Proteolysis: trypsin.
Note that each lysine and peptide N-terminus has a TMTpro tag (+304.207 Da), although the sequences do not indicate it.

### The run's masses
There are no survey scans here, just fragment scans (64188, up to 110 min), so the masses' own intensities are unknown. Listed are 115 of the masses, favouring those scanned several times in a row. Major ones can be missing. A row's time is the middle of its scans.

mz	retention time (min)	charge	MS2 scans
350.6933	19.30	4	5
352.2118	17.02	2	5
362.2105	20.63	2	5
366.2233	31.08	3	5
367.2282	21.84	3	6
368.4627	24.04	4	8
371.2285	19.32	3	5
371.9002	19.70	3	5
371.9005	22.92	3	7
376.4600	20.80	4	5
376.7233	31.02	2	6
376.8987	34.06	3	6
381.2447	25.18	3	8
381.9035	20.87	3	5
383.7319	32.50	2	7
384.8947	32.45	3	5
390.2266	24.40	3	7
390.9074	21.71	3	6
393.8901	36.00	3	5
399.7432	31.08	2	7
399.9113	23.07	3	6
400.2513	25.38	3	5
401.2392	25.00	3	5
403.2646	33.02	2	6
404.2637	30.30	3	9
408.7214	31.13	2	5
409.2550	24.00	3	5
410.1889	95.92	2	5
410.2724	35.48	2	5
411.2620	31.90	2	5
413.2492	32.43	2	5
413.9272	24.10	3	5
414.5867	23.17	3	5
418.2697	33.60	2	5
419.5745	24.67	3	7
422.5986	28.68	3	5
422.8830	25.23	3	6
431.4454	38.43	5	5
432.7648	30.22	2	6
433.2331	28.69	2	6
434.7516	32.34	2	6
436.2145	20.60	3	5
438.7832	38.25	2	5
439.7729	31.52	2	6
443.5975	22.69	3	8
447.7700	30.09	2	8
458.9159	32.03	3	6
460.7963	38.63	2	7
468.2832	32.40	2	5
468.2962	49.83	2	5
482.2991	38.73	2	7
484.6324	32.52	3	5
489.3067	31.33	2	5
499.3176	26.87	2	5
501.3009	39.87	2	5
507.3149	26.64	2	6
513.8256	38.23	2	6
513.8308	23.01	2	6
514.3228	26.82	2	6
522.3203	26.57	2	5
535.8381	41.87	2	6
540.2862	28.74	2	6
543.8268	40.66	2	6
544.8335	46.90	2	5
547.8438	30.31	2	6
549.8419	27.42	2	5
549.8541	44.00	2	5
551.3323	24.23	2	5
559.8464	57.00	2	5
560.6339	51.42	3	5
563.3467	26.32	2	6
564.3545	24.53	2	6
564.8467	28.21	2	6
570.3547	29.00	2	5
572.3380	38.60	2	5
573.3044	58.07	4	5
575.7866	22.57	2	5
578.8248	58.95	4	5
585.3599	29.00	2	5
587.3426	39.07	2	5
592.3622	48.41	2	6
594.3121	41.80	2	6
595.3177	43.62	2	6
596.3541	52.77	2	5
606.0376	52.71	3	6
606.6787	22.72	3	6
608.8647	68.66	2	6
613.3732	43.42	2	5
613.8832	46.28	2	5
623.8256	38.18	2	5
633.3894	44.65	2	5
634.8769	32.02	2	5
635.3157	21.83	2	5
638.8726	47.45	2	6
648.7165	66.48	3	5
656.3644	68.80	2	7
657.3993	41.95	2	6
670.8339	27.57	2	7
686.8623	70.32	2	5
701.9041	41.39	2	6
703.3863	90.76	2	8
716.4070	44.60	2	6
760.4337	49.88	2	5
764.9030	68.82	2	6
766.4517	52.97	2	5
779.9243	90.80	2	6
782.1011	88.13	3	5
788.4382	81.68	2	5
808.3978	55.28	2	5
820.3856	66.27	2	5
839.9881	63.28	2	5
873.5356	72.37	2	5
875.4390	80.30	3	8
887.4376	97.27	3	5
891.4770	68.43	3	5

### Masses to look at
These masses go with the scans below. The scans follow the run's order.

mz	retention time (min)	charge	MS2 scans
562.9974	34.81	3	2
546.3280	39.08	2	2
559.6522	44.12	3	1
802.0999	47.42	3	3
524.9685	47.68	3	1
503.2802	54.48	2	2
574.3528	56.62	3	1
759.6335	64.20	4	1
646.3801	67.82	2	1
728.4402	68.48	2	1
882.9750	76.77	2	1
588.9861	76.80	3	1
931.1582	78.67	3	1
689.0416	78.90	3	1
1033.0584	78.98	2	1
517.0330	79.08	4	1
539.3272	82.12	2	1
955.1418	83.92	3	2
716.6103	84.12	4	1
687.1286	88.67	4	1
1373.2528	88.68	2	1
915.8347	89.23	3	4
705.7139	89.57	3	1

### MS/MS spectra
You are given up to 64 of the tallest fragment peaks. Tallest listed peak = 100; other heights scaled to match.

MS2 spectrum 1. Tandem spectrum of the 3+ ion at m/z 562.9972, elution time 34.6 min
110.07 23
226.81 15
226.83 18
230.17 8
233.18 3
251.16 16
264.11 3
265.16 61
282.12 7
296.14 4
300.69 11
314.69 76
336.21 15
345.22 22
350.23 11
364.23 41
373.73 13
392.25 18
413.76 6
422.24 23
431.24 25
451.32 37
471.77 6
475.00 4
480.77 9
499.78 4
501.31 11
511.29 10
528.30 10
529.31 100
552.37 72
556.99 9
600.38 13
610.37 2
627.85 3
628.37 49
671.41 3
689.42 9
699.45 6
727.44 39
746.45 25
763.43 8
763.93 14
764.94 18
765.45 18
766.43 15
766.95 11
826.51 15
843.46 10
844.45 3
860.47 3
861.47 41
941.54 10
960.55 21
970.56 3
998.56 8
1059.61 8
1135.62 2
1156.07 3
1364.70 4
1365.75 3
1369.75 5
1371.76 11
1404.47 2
Candidate: SHVVVN[Deamidated]GHTK
How sure: 99%
Peak identities: 110.07 is immonium H | 265.16 is b2++ | 296.14 is int GHT | 314.69 is b3++ | 336.21 is y3-H2O++ | 345.22 is y3++ | 364.23 is b4++ | 373.73 is y4++ | 392.25 is b1 | 413.76 is b5++ | 422.24 is y5-H2O++ | 431.24 is y5++ | 451.32 is y1 | 471.77 is y6-H2O++ | 480.77 is y6++ | 499.78 is b7++ | 501.31 is a2 | 511.29 is b2-H2O | 529.31 is b2 | 552.37 is y2 | 556.99 is p-H2O+++ | 600.38 is a3 | 610.37 is b3-H2O | 628.37 is b3 | 671.41 is y3-H2O | 689.42 is y3 | 699.45 is a4 | 727.44 is b4 | 746.45 is y4 | 826.51 is b5 | 843.46 is y5-H2O | 844.45 is y5-NH3 | 861.47 is y5 | 941.54 is b6 | 960.55 is y6 | 970.56 is a7 | 998.56 is b7 | 1059.61 is y7 | 1135.62 is b8

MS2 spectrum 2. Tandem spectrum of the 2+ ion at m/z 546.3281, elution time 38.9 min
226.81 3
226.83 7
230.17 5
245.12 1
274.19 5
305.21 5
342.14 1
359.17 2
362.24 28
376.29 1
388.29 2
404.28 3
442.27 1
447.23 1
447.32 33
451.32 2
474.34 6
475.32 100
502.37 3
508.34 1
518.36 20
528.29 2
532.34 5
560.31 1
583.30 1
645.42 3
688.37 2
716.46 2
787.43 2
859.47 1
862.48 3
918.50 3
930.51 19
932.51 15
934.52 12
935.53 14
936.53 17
Candidate: VQIANSR
How sure: 90%
Peak identities: 245.12 is y2-NH3 | 305.21 is tag ion | 359.17 is y3-NH3 | 376.29 is a1 | 404.28 is b1 | 447.23 is y4 | 532.34 is b2 | 560.31 is y5 | 645.42 is b3 | 688.37 is y6 | 716.46 is b4

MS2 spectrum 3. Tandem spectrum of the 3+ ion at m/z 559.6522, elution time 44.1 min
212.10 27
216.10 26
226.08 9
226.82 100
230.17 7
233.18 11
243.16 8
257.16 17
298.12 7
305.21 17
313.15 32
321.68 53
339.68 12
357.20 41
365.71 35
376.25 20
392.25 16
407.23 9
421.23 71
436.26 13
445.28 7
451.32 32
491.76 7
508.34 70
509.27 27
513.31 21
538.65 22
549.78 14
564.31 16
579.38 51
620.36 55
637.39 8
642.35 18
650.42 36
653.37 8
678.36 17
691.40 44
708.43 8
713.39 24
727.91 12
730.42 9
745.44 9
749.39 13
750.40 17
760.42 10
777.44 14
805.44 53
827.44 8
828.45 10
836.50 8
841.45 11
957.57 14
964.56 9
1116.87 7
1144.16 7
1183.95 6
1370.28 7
Candidate: AHEAQWAAGK
How sure: 99%
Peak identities: 257.16 is b2++ | 305.21 is tag ion | 321.68 is b3++ | 357.20 is b4++ | 376.25 is b1 | 421.23 is b5++ | 451.32 is y1 | 508.34 is y2 | 513.31 is b2 | 549.78 is b7++ | 579.38 is y3 | 642.35 is b3 | 650.42 is y4 | 713.39 is b4 | 836.50 is y5 | 841.45 is b5 | 964.56 is y6

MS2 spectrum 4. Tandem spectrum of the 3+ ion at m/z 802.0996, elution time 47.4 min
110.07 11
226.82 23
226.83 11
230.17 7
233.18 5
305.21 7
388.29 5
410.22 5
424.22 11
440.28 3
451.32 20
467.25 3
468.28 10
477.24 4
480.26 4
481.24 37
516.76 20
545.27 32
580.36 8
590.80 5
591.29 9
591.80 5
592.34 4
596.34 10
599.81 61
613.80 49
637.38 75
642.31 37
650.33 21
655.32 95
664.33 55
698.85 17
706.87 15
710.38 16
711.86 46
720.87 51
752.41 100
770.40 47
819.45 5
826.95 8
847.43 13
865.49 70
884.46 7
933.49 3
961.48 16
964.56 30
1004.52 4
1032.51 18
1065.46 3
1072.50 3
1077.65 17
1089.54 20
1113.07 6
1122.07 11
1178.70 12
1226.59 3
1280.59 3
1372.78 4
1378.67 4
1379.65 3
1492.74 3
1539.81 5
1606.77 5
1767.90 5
Candidate: YQGGHNAGHTLVINGEK via the M+1 peak
How sure: 90%
Peak identities: 110.07 is immonium H | 305.21 is tag ion | 424.22 is b5++ | 440.28 is a1 | 451.32 is y1 | 468.28 is b1 | 481.24 is b6++ | 516.76 is b7++ | 545.27 is b8++ | 580.36 is y2 | 596.34 is b2 | 613.80 is b9++ | 637.38 is y3 | 655.32 is b10-H2O++ | 664.33 is b10++ | 710.38 is b4 | 711.86 is b11-H2O++ | 720.87 is b11++ | 770.40 is b12++ | 819.45 is a5 | 826.95 is b13++ | 847.43 is b5 | 933.49 is a6 | 961.48 is b6 | 1004.52 is a7 | 1032.51 is b7 | 1089.54 is b8 | 1226.59 is b9 | 1539.81 is b12

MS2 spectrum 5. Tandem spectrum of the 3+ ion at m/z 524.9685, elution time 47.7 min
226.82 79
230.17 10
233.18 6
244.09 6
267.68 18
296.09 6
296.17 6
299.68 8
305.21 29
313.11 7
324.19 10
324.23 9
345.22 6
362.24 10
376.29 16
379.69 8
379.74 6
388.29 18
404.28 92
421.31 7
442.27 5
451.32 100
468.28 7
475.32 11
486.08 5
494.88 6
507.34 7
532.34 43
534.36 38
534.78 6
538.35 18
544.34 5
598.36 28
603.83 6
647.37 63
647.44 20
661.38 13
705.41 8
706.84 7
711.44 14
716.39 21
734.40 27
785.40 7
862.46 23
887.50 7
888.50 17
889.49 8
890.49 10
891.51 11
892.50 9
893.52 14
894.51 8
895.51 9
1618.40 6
Candidate: VQDSQLM[Oxidation]K
How sure: 99%
Peak identities: 244.09 is int QD | 267.68 is y2-CH4SO++ | 299.68 is y2++ | 305.21 is tag ion | 376.29 is a1 | 404.28 is b1 | 451.32 is y1 | 532.34 is b2 | 534.36 is y2-CH4SO | 598.36 is y2 | 647.37 is b3 | 647.44 is y3-CH4SO | 711.44 is y3 | 716.39 is b4-H2O | 734.40 is b4 | 862.46 is b5

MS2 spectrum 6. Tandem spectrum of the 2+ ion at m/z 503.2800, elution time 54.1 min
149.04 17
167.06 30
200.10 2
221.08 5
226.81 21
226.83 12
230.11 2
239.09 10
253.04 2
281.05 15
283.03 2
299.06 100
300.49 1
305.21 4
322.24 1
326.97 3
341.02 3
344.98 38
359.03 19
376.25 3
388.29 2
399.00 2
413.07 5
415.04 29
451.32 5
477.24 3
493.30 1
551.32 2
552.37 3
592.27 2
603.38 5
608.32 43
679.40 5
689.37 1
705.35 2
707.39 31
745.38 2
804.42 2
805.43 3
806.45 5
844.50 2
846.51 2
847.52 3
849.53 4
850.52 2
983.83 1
Candidate: unassigned

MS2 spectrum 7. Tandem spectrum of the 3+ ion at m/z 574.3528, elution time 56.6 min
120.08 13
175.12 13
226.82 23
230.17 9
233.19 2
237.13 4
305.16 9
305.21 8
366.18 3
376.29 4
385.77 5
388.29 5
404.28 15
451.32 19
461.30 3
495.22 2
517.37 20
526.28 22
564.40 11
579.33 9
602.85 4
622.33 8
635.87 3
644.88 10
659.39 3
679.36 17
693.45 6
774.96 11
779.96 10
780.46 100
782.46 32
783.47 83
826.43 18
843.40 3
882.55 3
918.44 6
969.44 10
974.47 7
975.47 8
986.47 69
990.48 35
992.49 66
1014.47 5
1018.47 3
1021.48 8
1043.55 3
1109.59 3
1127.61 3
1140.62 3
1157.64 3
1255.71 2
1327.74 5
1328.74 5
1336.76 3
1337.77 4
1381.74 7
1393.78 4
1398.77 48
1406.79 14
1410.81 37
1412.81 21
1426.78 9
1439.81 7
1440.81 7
Candidate: VLPREEELK
How sure: 90%
Peak identities: 305.21 is tag ion | 376.29 is a1 | 385.77 is b4++ | 404.28 is b1 | 451.32 is y1 | 517.37 is b2 | 564.40 is y2 | 579.33 is b7++ | 602.85 is y7++ | 635.87 is b8++ | 659.39 is y8++ | 693.45 is y3 | 882.55 is b5-NH3 | 1140.62 is b7-NH3 | 1157.64 is b7
Further peaks fit a co-eluting peptide: TSEGFFR [z=2] - 175.12 is y1 | 526.28 is y4 | 622.33 is b3 | 679.36 is b4 | 826.43 is b5

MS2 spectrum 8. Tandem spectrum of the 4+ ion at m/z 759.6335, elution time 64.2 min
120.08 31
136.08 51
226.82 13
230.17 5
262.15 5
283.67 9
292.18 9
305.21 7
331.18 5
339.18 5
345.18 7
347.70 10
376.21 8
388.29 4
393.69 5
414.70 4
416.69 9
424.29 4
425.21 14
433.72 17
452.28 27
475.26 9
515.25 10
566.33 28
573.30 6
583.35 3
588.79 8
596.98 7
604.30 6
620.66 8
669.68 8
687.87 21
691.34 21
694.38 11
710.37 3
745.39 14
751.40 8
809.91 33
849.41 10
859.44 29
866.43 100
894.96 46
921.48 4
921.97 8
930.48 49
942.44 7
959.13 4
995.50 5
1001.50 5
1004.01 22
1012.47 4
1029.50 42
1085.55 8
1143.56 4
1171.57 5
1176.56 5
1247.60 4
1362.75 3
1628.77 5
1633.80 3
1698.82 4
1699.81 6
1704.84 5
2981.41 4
Candidate: FNQGDYFAAVEDKNHSENVSR
How sure: 99%
Peak identities: 120.08 is immonium F | 136.08 is immonium Y | 262.15 is y2 | 305.21 is tag ion | 414.70 is y7++ | 424.29 is a1 | 452.28 is b1 | 475.26 is y4 | 566.33 is b2 | 573.30 is y12+++ | 596.98 is y13+++ | 604.30 is y5 | 620.66 is y14+++ | 669.68 is y15+++ | 687.87 is y9++ | 691.34 is y6 | 694.38 is b3 | 745.39 is y10++ | 751.40 is b4 | 809.91 is y11++ | 849.41 is b5-NH3 | 859.44 is y12++ | 866.43 is b5 | 894.96 is y13++ | 921.48 is y14-H2O++ | 921.97 is y14-NH3++ | 930.48 is y14++ | 942.44 is y8 | 995.50 is y15-NH3++ | 1001.50 is a6 | 1004.01 is y15++ | 1012.47 is b6-NH3 | 1029.50 is b6 | 1085.55 is y16++ | 1171.57 is y18++ | 1176.56 is b7 | 1247.60 is b8

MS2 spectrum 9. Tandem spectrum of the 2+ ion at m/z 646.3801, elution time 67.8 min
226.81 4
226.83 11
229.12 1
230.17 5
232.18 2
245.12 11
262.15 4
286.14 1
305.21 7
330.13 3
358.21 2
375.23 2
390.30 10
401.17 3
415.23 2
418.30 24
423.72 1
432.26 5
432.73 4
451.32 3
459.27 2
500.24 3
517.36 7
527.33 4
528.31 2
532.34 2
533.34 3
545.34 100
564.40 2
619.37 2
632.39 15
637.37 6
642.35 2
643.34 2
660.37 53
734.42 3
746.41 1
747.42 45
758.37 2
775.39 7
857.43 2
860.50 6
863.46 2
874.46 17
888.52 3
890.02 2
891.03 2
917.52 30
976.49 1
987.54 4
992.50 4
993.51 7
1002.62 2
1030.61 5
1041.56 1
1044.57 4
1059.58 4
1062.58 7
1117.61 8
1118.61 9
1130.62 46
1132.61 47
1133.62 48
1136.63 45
Candidate: IVDDLGISR
How sure: 99%
Peak identities: 229.12 is int DL | 245.12 is y2-NH3 | 262.15 is y2 | 286.14 is int DLG | 305.21 is tag ion | 330.13 is int VDD | 358.21 is y3-NH3 | 375.23 is y3 | 390.30 is a1 | 401.17 is int DDLG | 415.23 is y4-NH3 | 418.30 is b1 | 432.26 is y4 | 517.36 is b2 | 527.33 is y5-H2O | 528.31 is y5-NH3 | 545.34 is y5 | 632.39 is b3 | 637.37 is p-H2O++ | 642.35 is y6-H2O | 643.34 is y6-NH3 | 660.37 is y6 | 747.42 is b4 | 758.37 is y7-NH3 | 775.39 is y7 | 857.43 is y8-NH3 | 860.50 is b5 | 874.46 is y8 | 917.52 is b6 | 1002.62 is a7 | 1030.61 is b7

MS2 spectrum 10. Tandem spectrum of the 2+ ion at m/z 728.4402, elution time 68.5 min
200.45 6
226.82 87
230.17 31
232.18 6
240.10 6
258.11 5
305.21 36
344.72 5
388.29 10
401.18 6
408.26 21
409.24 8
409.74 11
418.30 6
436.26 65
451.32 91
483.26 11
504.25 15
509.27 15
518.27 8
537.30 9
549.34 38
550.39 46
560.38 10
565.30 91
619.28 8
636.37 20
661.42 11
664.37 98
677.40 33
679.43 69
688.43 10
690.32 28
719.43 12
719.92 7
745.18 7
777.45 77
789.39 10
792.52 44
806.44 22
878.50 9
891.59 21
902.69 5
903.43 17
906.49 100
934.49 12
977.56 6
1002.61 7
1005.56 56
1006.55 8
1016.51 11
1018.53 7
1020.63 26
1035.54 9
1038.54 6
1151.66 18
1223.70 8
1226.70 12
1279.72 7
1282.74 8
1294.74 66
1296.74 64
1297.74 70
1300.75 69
Candidate: MEVIEVK
How sure: 99%
Peak identities: 305.21 is tag ion | 408.26 is a1 | 436.26 is b1 | 451.32 is y1 | 537.30 is a2 | 550.39 is y2 | 565.30 is b2 | 636.37 is a3 | 661.42 is y3-H2O | 664.37 is b3 | 679.43 is y3 | 719.43 is p-H2O++ | 777.45 is b4 | 792.52 is y4 | 878.50 is a5 | 891.59 is y5 | 906.49 is b5 | 1002.61 is y6-H2O | 1005.56 is b6 | 1020.63 is y6
Further peaks fit a co-eluting peptide: MIQEQTMLNVADNSGAR [z=3] - 504.25 is y5 | 549.34 is b2 | 619.28 is y6 | 677.40 is b3 | 690.32 is y7 | 789.39 is y8 | 806.44 is b4 | 903.43 is y9

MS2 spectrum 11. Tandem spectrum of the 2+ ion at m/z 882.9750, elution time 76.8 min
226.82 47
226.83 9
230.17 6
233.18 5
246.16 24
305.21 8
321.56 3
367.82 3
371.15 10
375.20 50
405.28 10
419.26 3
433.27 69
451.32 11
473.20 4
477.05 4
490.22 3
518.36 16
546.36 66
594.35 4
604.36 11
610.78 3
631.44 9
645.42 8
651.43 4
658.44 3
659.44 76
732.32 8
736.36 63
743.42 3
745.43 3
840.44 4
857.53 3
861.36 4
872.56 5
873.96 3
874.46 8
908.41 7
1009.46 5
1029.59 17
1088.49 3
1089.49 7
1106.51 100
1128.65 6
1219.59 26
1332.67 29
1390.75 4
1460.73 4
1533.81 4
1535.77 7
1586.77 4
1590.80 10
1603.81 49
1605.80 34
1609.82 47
Candidate: QLLPTGDVFDEAR
How sure: 99%
Peak identities: 246.16 is y2 | 305.21 is tag ion | 371.15 is int PTGD | 375.20 is y3 | 405.28 is a1 | 433.27 is b1 | 473.20 is y4-NH3 | 490.22 is y4 | 518.36 is a2 | 546.36 is b2 | 631.44 is a3 | 659.44 is b3 | 736.36 is y6 | 857.53 is b5 | 873.96 is p-H2O++ | 874.46 is p-NH3++ | 908.41 is y8 | 1009.46 is y9 | 1029.59 is b7 | 1088.49 is y10-H2O | 1089.49 is y10-NH3 | 1106.51 is y10 | 1128.65 is b8 | 1219.59 is y11 | 1332.67 is y12 | 1390.75 is b10

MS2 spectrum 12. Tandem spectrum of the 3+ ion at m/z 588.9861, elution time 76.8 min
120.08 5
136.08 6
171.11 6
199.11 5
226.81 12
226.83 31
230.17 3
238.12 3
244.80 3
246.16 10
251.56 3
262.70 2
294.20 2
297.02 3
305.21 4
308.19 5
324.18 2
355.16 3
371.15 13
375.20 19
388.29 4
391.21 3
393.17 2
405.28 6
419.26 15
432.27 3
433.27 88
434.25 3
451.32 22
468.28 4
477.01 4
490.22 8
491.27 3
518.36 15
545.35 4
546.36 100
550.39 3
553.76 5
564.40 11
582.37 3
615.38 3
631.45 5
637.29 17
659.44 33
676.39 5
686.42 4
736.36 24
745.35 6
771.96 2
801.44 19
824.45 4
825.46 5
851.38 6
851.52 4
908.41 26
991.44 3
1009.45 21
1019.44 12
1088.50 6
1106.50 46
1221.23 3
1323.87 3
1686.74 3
Same neutral mass as scan 11, at another charge and at about the same time. Recurring here: scan 11's b3, y2, y3, y4, y6, y8, y9 and y10.
Candidate: QLLPTGDVFDEAR
How sure: 99%
Peak identities: 120.08 is immonium F | 171.11 is int PT-CO | 199.11 is int PT | 246.16 is y2 | 305.21 is tag ion | 371.15 is int PTGD | 375.20 is y3 | 405.28 is a1 | 433.27 is b1 | 490.22 is y4 | 518.36 is a2 | 546.36 is b2 | 553.76 is y10++ | 631.45 is a3 | 637.29 is y5 | 659.44 is b3 | 736.36 is y6 | 851.38 is y7 | 908.41 is y8 | 991.44 is y9-H2O | 1009.45 is y9 | 1088.50 is y10-H2O | 1106.50 is y10

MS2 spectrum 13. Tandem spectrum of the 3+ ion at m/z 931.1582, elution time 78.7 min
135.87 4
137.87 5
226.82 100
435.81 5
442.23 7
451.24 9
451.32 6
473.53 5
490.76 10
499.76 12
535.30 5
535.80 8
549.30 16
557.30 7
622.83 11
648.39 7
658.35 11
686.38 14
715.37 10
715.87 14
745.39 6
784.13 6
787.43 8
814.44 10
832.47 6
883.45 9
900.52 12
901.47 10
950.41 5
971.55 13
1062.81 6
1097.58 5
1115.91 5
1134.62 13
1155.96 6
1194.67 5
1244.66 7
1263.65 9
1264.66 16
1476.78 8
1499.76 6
Candidate: HDTGVSPVFAGGVEYAITPEIATR
How sure: 99%
Peak identities: 442.23 is b6-H2O++ | 451.24 is b6++ | 490.76 is b7-H2O++ | 499.76 is b7++ | 549.30 is b8++ | 557.30 is b2 | 622.83 is b9++ | 658.35 is b3 | 686.38 is y6 | 715.37 is b4 | 787.43 is y7 | 814.44 is b5 | 883.45 is b6-H2O | 900.52 is y8 | 901.47 is b6 | 971.55 is y9 | 1097.58 is b8 | 1134.62 is y10 | 1244.66 is b9 | 1263.65 is y11 | 1476.78 is y14

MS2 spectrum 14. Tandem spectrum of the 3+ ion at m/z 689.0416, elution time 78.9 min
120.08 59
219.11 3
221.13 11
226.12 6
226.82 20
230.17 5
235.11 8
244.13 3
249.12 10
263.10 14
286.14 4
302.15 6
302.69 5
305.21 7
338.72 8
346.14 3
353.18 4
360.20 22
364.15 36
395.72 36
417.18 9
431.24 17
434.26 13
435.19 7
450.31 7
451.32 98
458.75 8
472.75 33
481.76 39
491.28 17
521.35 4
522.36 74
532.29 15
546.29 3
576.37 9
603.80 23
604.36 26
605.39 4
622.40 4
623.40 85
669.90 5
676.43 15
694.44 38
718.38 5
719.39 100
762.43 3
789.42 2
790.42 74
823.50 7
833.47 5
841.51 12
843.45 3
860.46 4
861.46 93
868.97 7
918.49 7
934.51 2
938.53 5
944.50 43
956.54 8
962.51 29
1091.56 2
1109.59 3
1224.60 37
Candidate: EGIDAATFDFATAK
How sure: 99%
Peak identities: 120.08 is immonium F | 219.11 is int FA | 221.13 is int TF-CO | 226.12 is int AAT-H2O | 235.11 is int FD-CO | 244.13 is int AAT | 249.12 is int TF | 263.10 is int FD | 286.14 is int GID | 305.21 is tag ion | 338.72 is y4-H2O++ | 346.14 is int TFD-H2O | 364.15 is int TFD | 434.26 is b1 | 435.19 is int ATFD | 451.32 is y1 | 491.28 is b2 | 522.36 is y2 | 576.37 is a3 | 604.36 is b3 | 605.39 is y3-H2O | 623.40 is y3 | 676.43 is y4-H2O | 694.44 is y4 | 719.39 is b4 | 762.43 is a5 | 790.42 is b5 | 823.50 is y5-H2O | 833.47 is a6 | 841.51 is y5 | 843.45 is b6-H2O | 861.46 is b6 | 934.51 is a7 | 938.53 is y6-H2O | 944.50 is b7-H2O | 956.54 is y6 | 962.51 is b7 | 1224.60 is b9

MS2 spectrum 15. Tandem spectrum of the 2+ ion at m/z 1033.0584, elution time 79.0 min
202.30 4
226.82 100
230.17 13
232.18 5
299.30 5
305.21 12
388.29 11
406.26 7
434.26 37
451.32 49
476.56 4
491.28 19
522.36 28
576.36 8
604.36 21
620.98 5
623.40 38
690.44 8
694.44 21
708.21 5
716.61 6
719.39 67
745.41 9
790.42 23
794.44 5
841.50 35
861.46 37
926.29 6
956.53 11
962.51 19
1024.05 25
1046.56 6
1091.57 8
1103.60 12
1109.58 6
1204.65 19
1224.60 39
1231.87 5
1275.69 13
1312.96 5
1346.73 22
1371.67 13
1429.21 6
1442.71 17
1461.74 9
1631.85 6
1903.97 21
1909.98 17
Same neutral mass as scan 14, at another charge and at about the same time. Recurring here: scan 14's b7, b9, y1, y2, y3, y4, y5 and y6.
Candidate: EGIDAATFDFATAK
How sure: 99%
Peak identities: 305.21 is tag ion | 406.26 is a1 | 434.26 is b1 | 451.32 is y1 | 491.28 is b2 | 522.36 is y2 | 576.36 is a3 | 604.36 is b3 | 623.40 is y3 | 694.44 is y4 | 719.39 is b4 | 790.42 is b5 | 841.50 is y5 | 861.46 is b6 | 956.53 is y6 | 962.51 is b7 | 1024.05 is p-H2O++ | 1091.57 is b8-H2O | 1103.60 is y7 | 1109.58 is b8 | 1204.65 is y8 | 1224.60 is b9 | 1275.69 is y9 | 1346.73 is y10 | 1371.67 is b10 | 1442.71 is b11 | 1461.74 is y11 | 1631.85 is y13

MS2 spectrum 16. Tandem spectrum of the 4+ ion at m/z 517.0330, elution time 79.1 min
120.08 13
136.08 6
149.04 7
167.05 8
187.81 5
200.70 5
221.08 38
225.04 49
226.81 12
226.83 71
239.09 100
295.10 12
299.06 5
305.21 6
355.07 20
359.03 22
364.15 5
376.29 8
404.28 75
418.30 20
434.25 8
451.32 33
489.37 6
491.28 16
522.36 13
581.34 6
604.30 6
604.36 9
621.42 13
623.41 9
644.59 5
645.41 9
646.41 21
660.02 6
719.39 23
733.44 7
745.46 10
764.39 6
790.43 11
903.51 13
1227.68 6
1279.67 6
The same neutral mass as scan 14, at another charge and at about the same time. Shared peaks include scan 14's b1, b2, b3, b4, b5, y1, y2 and y3.
Candidate: EGIDAATFDFATAK
How sure: 99%
Peak identities: 120.08 is immonium F | 305.21 is tag ion | 434.25 is b1 | 451.32 is y1 | 491.28 is b2 | 522.36 is y2 | 604.36 is b3 | 623.41 is y3 | 719.39 is b4 | 790.43 is b5

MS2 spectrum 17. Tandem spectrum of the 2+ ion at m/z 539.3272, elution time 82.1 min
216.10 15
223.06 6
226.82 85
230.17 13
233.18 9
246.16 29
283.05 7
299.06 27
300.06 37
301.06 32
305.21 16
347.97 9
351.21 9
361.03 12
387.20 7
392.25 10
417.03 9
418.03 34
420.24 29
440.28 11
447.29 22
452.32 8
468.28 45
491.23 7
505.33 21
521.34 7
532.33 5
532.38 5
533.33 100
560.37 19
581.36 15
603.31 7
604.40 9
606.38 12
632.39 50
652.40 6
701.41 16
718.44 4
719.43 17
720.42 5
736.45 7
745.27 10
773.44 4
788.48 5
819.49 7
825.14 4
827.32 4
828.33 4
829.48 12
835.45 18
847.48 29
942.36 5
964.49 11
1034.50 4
Candidate: DLVSQLV
How sure: 40%
Competing matches: anything else - 60%
Peak identities: 305.21 is tag ion | 392.25 is a1 | 420.24 is b1 | 505.33 is a2 | 533.33 is b2 | 604.40 is a3 | 632.39 is b3 | 701.41 is b4-H2O | 719.43 is b4 | 819.49 is a5 | 829.48 is b5-H2O | 847.48 is b5

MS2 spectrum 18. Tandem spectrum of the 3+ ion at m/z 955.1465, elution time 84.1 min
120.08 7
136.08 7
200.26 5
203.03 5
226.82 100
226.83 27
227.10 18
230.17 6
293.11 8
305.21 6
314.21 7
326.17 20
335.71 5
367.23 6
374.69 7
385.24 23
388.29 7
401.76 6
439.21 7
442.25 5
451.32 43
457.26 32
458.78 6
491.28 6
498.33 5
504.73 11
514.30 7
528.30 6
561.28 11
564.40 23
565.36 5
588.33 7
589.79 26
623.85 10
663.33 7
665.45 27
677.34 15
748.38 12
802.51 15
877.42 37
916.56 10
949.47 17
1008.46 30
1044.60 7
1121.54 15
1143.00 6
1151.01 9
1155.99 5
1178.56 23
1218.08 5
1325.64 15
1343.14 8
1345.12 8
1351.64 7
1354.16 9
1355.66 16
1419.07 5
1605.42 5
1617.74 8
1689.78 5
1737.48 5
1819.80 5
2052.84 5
Candidate: GEGEAEMLGFYEAMQNHTIK
How sure: 99%
Peak identities: 120.08 is immonium F | 136.08 is immonium Y | 293.11 is int YE | 305.21 is tag ion | 401.76 is y4++ | 451.32 is y1 | 458.78 is y5++ | 491.28 is b2 | 514.30 is y6-NH3++ | 564.40 is y2 | 588.33 is y7++ | 623.85 is y8++ | 665.45 is y3 | 677.34 is b4 | 748.38 is b5 | 802.51 is y4 | 877.42 is b6 | 916.56 is y5 | 949.47 is p-NH3+++ | 1008.46 is b7 | 1044.60 is y6 | 1121.54 is b8 | 1178.56 is b9 | 1325.64 is b10 | 1617.74 is b12 | 1819.80 is b14

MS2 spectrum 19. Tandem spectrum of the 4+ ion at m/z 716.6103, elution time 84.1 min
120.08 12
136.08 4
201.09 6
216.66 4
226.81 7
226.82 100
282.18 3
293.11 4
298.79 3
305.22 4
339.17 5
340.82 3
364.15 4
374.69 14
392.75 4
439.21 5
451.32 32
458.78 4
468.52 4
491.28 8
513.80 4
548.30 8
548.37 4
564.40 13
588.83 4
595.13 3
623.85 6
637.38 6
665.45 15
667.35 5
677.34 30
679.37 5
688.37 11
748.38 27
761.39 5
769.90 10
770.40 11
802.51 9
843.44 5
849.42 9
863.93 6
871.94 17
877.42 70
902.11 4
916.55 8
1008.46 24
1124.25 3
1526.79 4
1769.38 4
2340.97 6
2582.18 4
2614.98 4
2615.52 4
The same neutral mass as scan 18, at another charge and at about the same time. The peaks in common include that scan's b7, y1, y2, y3, y4, y5, y5++ and y8++.
Candidate: GEGEAEMLGFYEAMQNHTIK
How sure: 99%
Peak identities: 120.08 is immonium F | 136.08 is immonium Y | 201.09 is int EA | 293.11 is int YE | 305.22 is tag ion | 364.15 is int YEA | 392.75 is y4-H2O++ | 451.32 is y1 | 458.78 is y5++ | 491.28 is b2 | 513.80 is y6-H2O++ | 548.30 is b3 | 564.40 is y2 | 623.85 is y8++ | 665.45 is y3 | 677.34 is b4 | 679.37 is y9-H2O++ | 688.37 is y9++ | 748.38 is b5 | 761.39 is y10-NH3++ | 769.90 is y10++ | 770.40 is y10++ isotope | 802.51 is y4 | 843.44 is y11++ | 849.42 is a6 | 871.94 is y12++ | 877.42 is b6 | 916.55 is y5 | 1008.46 is b7

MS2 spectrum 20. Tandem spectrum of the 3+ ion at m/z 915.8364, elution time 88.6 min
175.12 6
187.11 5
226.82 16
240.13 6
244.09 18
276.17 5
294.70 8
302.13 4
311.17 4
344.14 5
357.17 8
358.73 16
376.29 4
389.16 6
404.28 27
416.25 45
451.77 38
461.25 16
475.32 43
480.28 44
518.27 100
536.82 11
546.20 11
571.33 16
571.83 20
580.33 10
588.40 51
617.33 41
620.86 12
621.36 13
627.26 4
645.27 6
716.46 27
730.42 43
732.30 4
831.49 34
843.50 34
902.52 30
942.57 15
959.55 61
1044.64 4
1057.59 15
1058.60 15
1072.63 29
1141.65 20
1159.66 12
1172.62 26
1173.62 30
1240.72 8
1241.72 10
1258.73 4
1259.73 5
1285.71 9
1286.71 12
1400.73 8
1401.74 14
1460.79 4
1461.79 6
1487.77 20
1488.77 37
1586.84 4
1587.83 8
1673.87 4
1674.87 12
Candidate: VALQDAGLSVSDIDDVILVGGQTR
How sure: 99%
Peak identities: 175.12 is y1 | 187.11 is int SV | 244.09 is int QD | 276.17 is y2 | 302.13 is int VSD | 344.14 is int DID | 357.17 is int LQD | 376.29 is a1 | 389.16 is int SVSD | 404.28 is b1 | 461.25 is y4 | 475.32 is b2 | 518.27 is y5 | 588.40 is b3 | 617.33 is y6 | 716.46 is b4 | 730.42 is y7 | 831.49 is b5 | 843.50 is y8 | 902.52 is b6 | 942.57 is y9 | 959.55 is b7 | 1044.64 is a8 | 1057.59 is y10 | 1058.60 is y10 isotope | 1072.63 is b8 | 1141.65 is b9-H2O | 1159.66 is b9 | 1172.62 is y11 | 1173.62 is y11 isotope | 1240.72 is b10-H2O | 1241.72 is b10-H2O isotope | 1258.73 is b10 | 1259.73 is b10 isotope | 1285.71 is y12 | 1286.71 is y12 isotope | 1400.73 is y13 | 1460.79 is b12 | 1461.79 is b12 isotope | 1487.77 is y14 | 1586.84 is y15 | 1587.83 is y15 isotope | 1673.87 is y16

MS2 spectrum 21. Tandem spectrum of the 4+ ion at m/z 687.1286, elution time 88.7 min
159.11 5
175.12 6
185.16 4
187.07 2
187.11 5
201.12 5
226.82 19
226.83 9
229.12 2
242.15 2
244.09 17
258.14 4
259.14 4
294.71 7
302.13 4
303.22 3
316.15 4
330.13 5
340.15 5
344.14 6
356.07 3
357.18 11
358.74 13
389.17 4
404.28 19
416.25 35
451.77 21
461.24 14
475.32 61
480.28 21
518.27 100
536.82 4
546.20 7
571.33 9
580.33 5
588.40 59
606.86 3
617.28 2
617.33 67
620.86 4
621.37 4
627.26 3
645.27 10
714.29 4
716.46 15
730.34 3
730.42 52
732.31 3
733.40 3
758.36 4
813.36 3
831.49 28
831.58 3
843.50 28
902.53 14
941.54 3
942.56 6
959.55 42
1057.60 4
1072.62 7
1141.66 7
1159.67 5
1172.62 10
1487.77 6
Same neutral mass as scan 20, in a different charge state and at about the same time. Shared peaks include scan 20's y4, y5, y6, y7, y8, y10, y11 and y14.
Candidate: VALQDAGLSVSDIDDVILVGGQTR
How sure: 99%
Peak identities: 159.11 is int SV-CO | 175.12 is y1 | 187.07 is int DA | 187.11 is int SV | 201.12 is int LS | 229.12 is int DI | 242.15 is int LQ | 244.09 is int QD | 258.14 is int GLS | 259.14 is y2-NH3 | 302.13 is int VSD | 316.15 is int SDI | 330.13 is int DDV | 344.14 is int DID | 357.18 is int LQD | 389.17 is int SVSD | 404.28 is b1 | 461.24 is y4 | 475.32 is b2 | 518.27 is y5 | 588.40 is b3 | 617.33 is y6 | 716.46 is b4 | 730.42 is y7 | 831.49 is b5 | 843.50 is y8 | 902.53 is b6 | 941.54 is b7-H2O | 959.55 is b7 | 1057.60 is y10 | 1072.62 is b8 | 1141.66 is b9-H2O | 1159.67 is b9 | 1172.62 is y11 | 1487.77 is y14

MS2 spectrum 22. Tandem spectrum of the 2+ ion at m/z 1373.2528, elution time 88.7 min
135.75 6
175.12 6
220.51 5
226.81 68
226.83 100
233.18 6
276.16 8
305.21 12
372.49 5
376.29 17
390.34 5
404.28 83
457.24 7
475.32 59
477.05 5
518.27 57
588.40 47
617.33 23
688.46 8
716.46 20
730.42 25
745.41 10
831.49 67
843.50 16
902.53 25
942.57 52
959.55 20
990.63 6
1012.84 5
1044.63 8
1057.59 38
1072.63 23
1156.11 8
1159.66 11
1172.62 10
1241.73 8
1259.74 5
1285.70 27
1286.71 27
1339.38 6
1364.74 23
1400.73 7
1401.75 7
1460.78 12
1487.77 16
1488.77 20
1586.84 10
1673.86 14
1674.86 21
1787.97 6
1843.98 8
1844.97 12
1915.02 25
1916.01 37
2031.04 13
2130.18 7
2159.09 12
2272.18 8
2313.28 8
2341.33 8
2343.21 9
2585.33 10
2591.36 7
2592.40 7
The same neutral mass as scan 20, at another charge and at about the same time. Recurring here: that scan's y9, y10, y11, y12, y13, y14, y15 and y16.
Candidate: VALQDAGLSVSDIDDVILVGGQTR
How sure: 99%
Peak identities: 175.12 is y1 | 276.16 is y2 | 305.21 is tag ion | 376.29 is a1 | 404.28 is b1 | 475.32 is b2 | 518.27 is y5 | 588.40 is b3 | 617.33 is y6 | 688.46 is a4 | 716.46 is b4 | 730.42 is y7 | 831.49 is b5 | 843.50 is y8 | 902.53 is b6 | 942.57 is y9 | 959.55 is b7 | 1044.63 is a8 | 1057.59 is y10 | 1072.63 is b8 | 1159.66 is b9 | 1172.62 is y11 | 1285.70 is y12 | 1286.71 is y12 isotope | 1364.74 is p-NH3++ | 1400.73 is y13 | 1460.78 is b12 | 1487.77 is y14 | 1488.77 is y14 isotope | 1586.84 is y15 | 1673.86 is y16 | 1674.86 is y16 isotope | 1843.98 is y18 | 1844.97 is y18 isotope | 1915.02 is y19 | 1916.01 is y19 isotope

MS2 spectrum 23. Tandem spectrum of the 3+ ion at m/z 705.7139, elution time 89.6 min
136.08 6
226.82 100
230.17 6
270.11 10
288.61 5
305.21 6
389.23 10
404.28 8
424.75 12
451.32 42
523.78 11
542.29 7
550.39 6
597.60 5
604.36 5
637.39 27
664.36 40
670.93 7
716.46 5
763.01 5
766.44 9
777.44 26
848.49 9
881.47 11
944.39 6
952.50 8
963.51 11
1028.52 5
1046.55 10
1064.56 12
Candidate: VMEIADTVADEWK
How sure: 99%
Peak identities: 305.21 is tag ion | 404.28 is b1 | 451.32 is y1 | 637.39 is y2 | 664.36 is b3 | 766.44 is y3 | 777.44 is b4 | 848.49 is b5 | 881.47 is y4 | 952.50 is y5 | 963.51 is b6 | 1046.55 is b7-H2O | 1064.56 is b7

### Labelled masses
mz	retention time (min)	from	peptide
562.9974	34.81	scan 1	SHVVVN[Deamidated]GHTK
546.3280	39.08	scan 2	VQIANSR
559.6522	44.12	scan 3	AHEAQWAAGK
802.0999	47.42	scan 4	YQGGHNAGHTLVINGEK via the M+1 peak
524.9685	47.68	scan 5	VQDSQLM[Oxidation]K
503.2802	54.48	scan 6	unknown
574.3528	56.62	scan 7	VLPREEELK
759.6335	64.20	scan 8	FNQGDYFAAVEDKNHSENVSR
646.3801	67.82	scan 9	IVDDLGISR
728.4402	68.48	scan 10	MEVIEVK
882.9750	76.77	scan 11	QLLPTGDVFDEAR
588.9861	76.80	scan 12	QLLPTGDVFDEAR
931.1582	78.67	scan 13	HDTGVSPVFAGGVEYAITPEIATR
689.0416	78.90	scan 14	EGIDAATFDFATAK
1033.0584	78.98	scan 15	EGIDAATFDFATAK
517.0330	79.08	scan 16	EGIDAATFDFATAK
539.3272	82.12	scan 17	DLVSQLV (only a guess)
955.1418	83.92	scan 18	GEGEAEMLGFYEAMQNHTIK
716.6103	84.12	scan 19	GEGEAEMLGFYEAMQNHTIK
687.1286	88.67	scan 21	VALQDAGLSVSDIDDVILVGGQTR
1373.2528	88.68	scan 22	VALQDAGLSVSDIDDVILVGGQTR
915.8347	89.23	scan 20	VALQDAGLSVSDIDDVILVGGQTR
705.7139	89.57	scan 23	VMEIADTVADEWK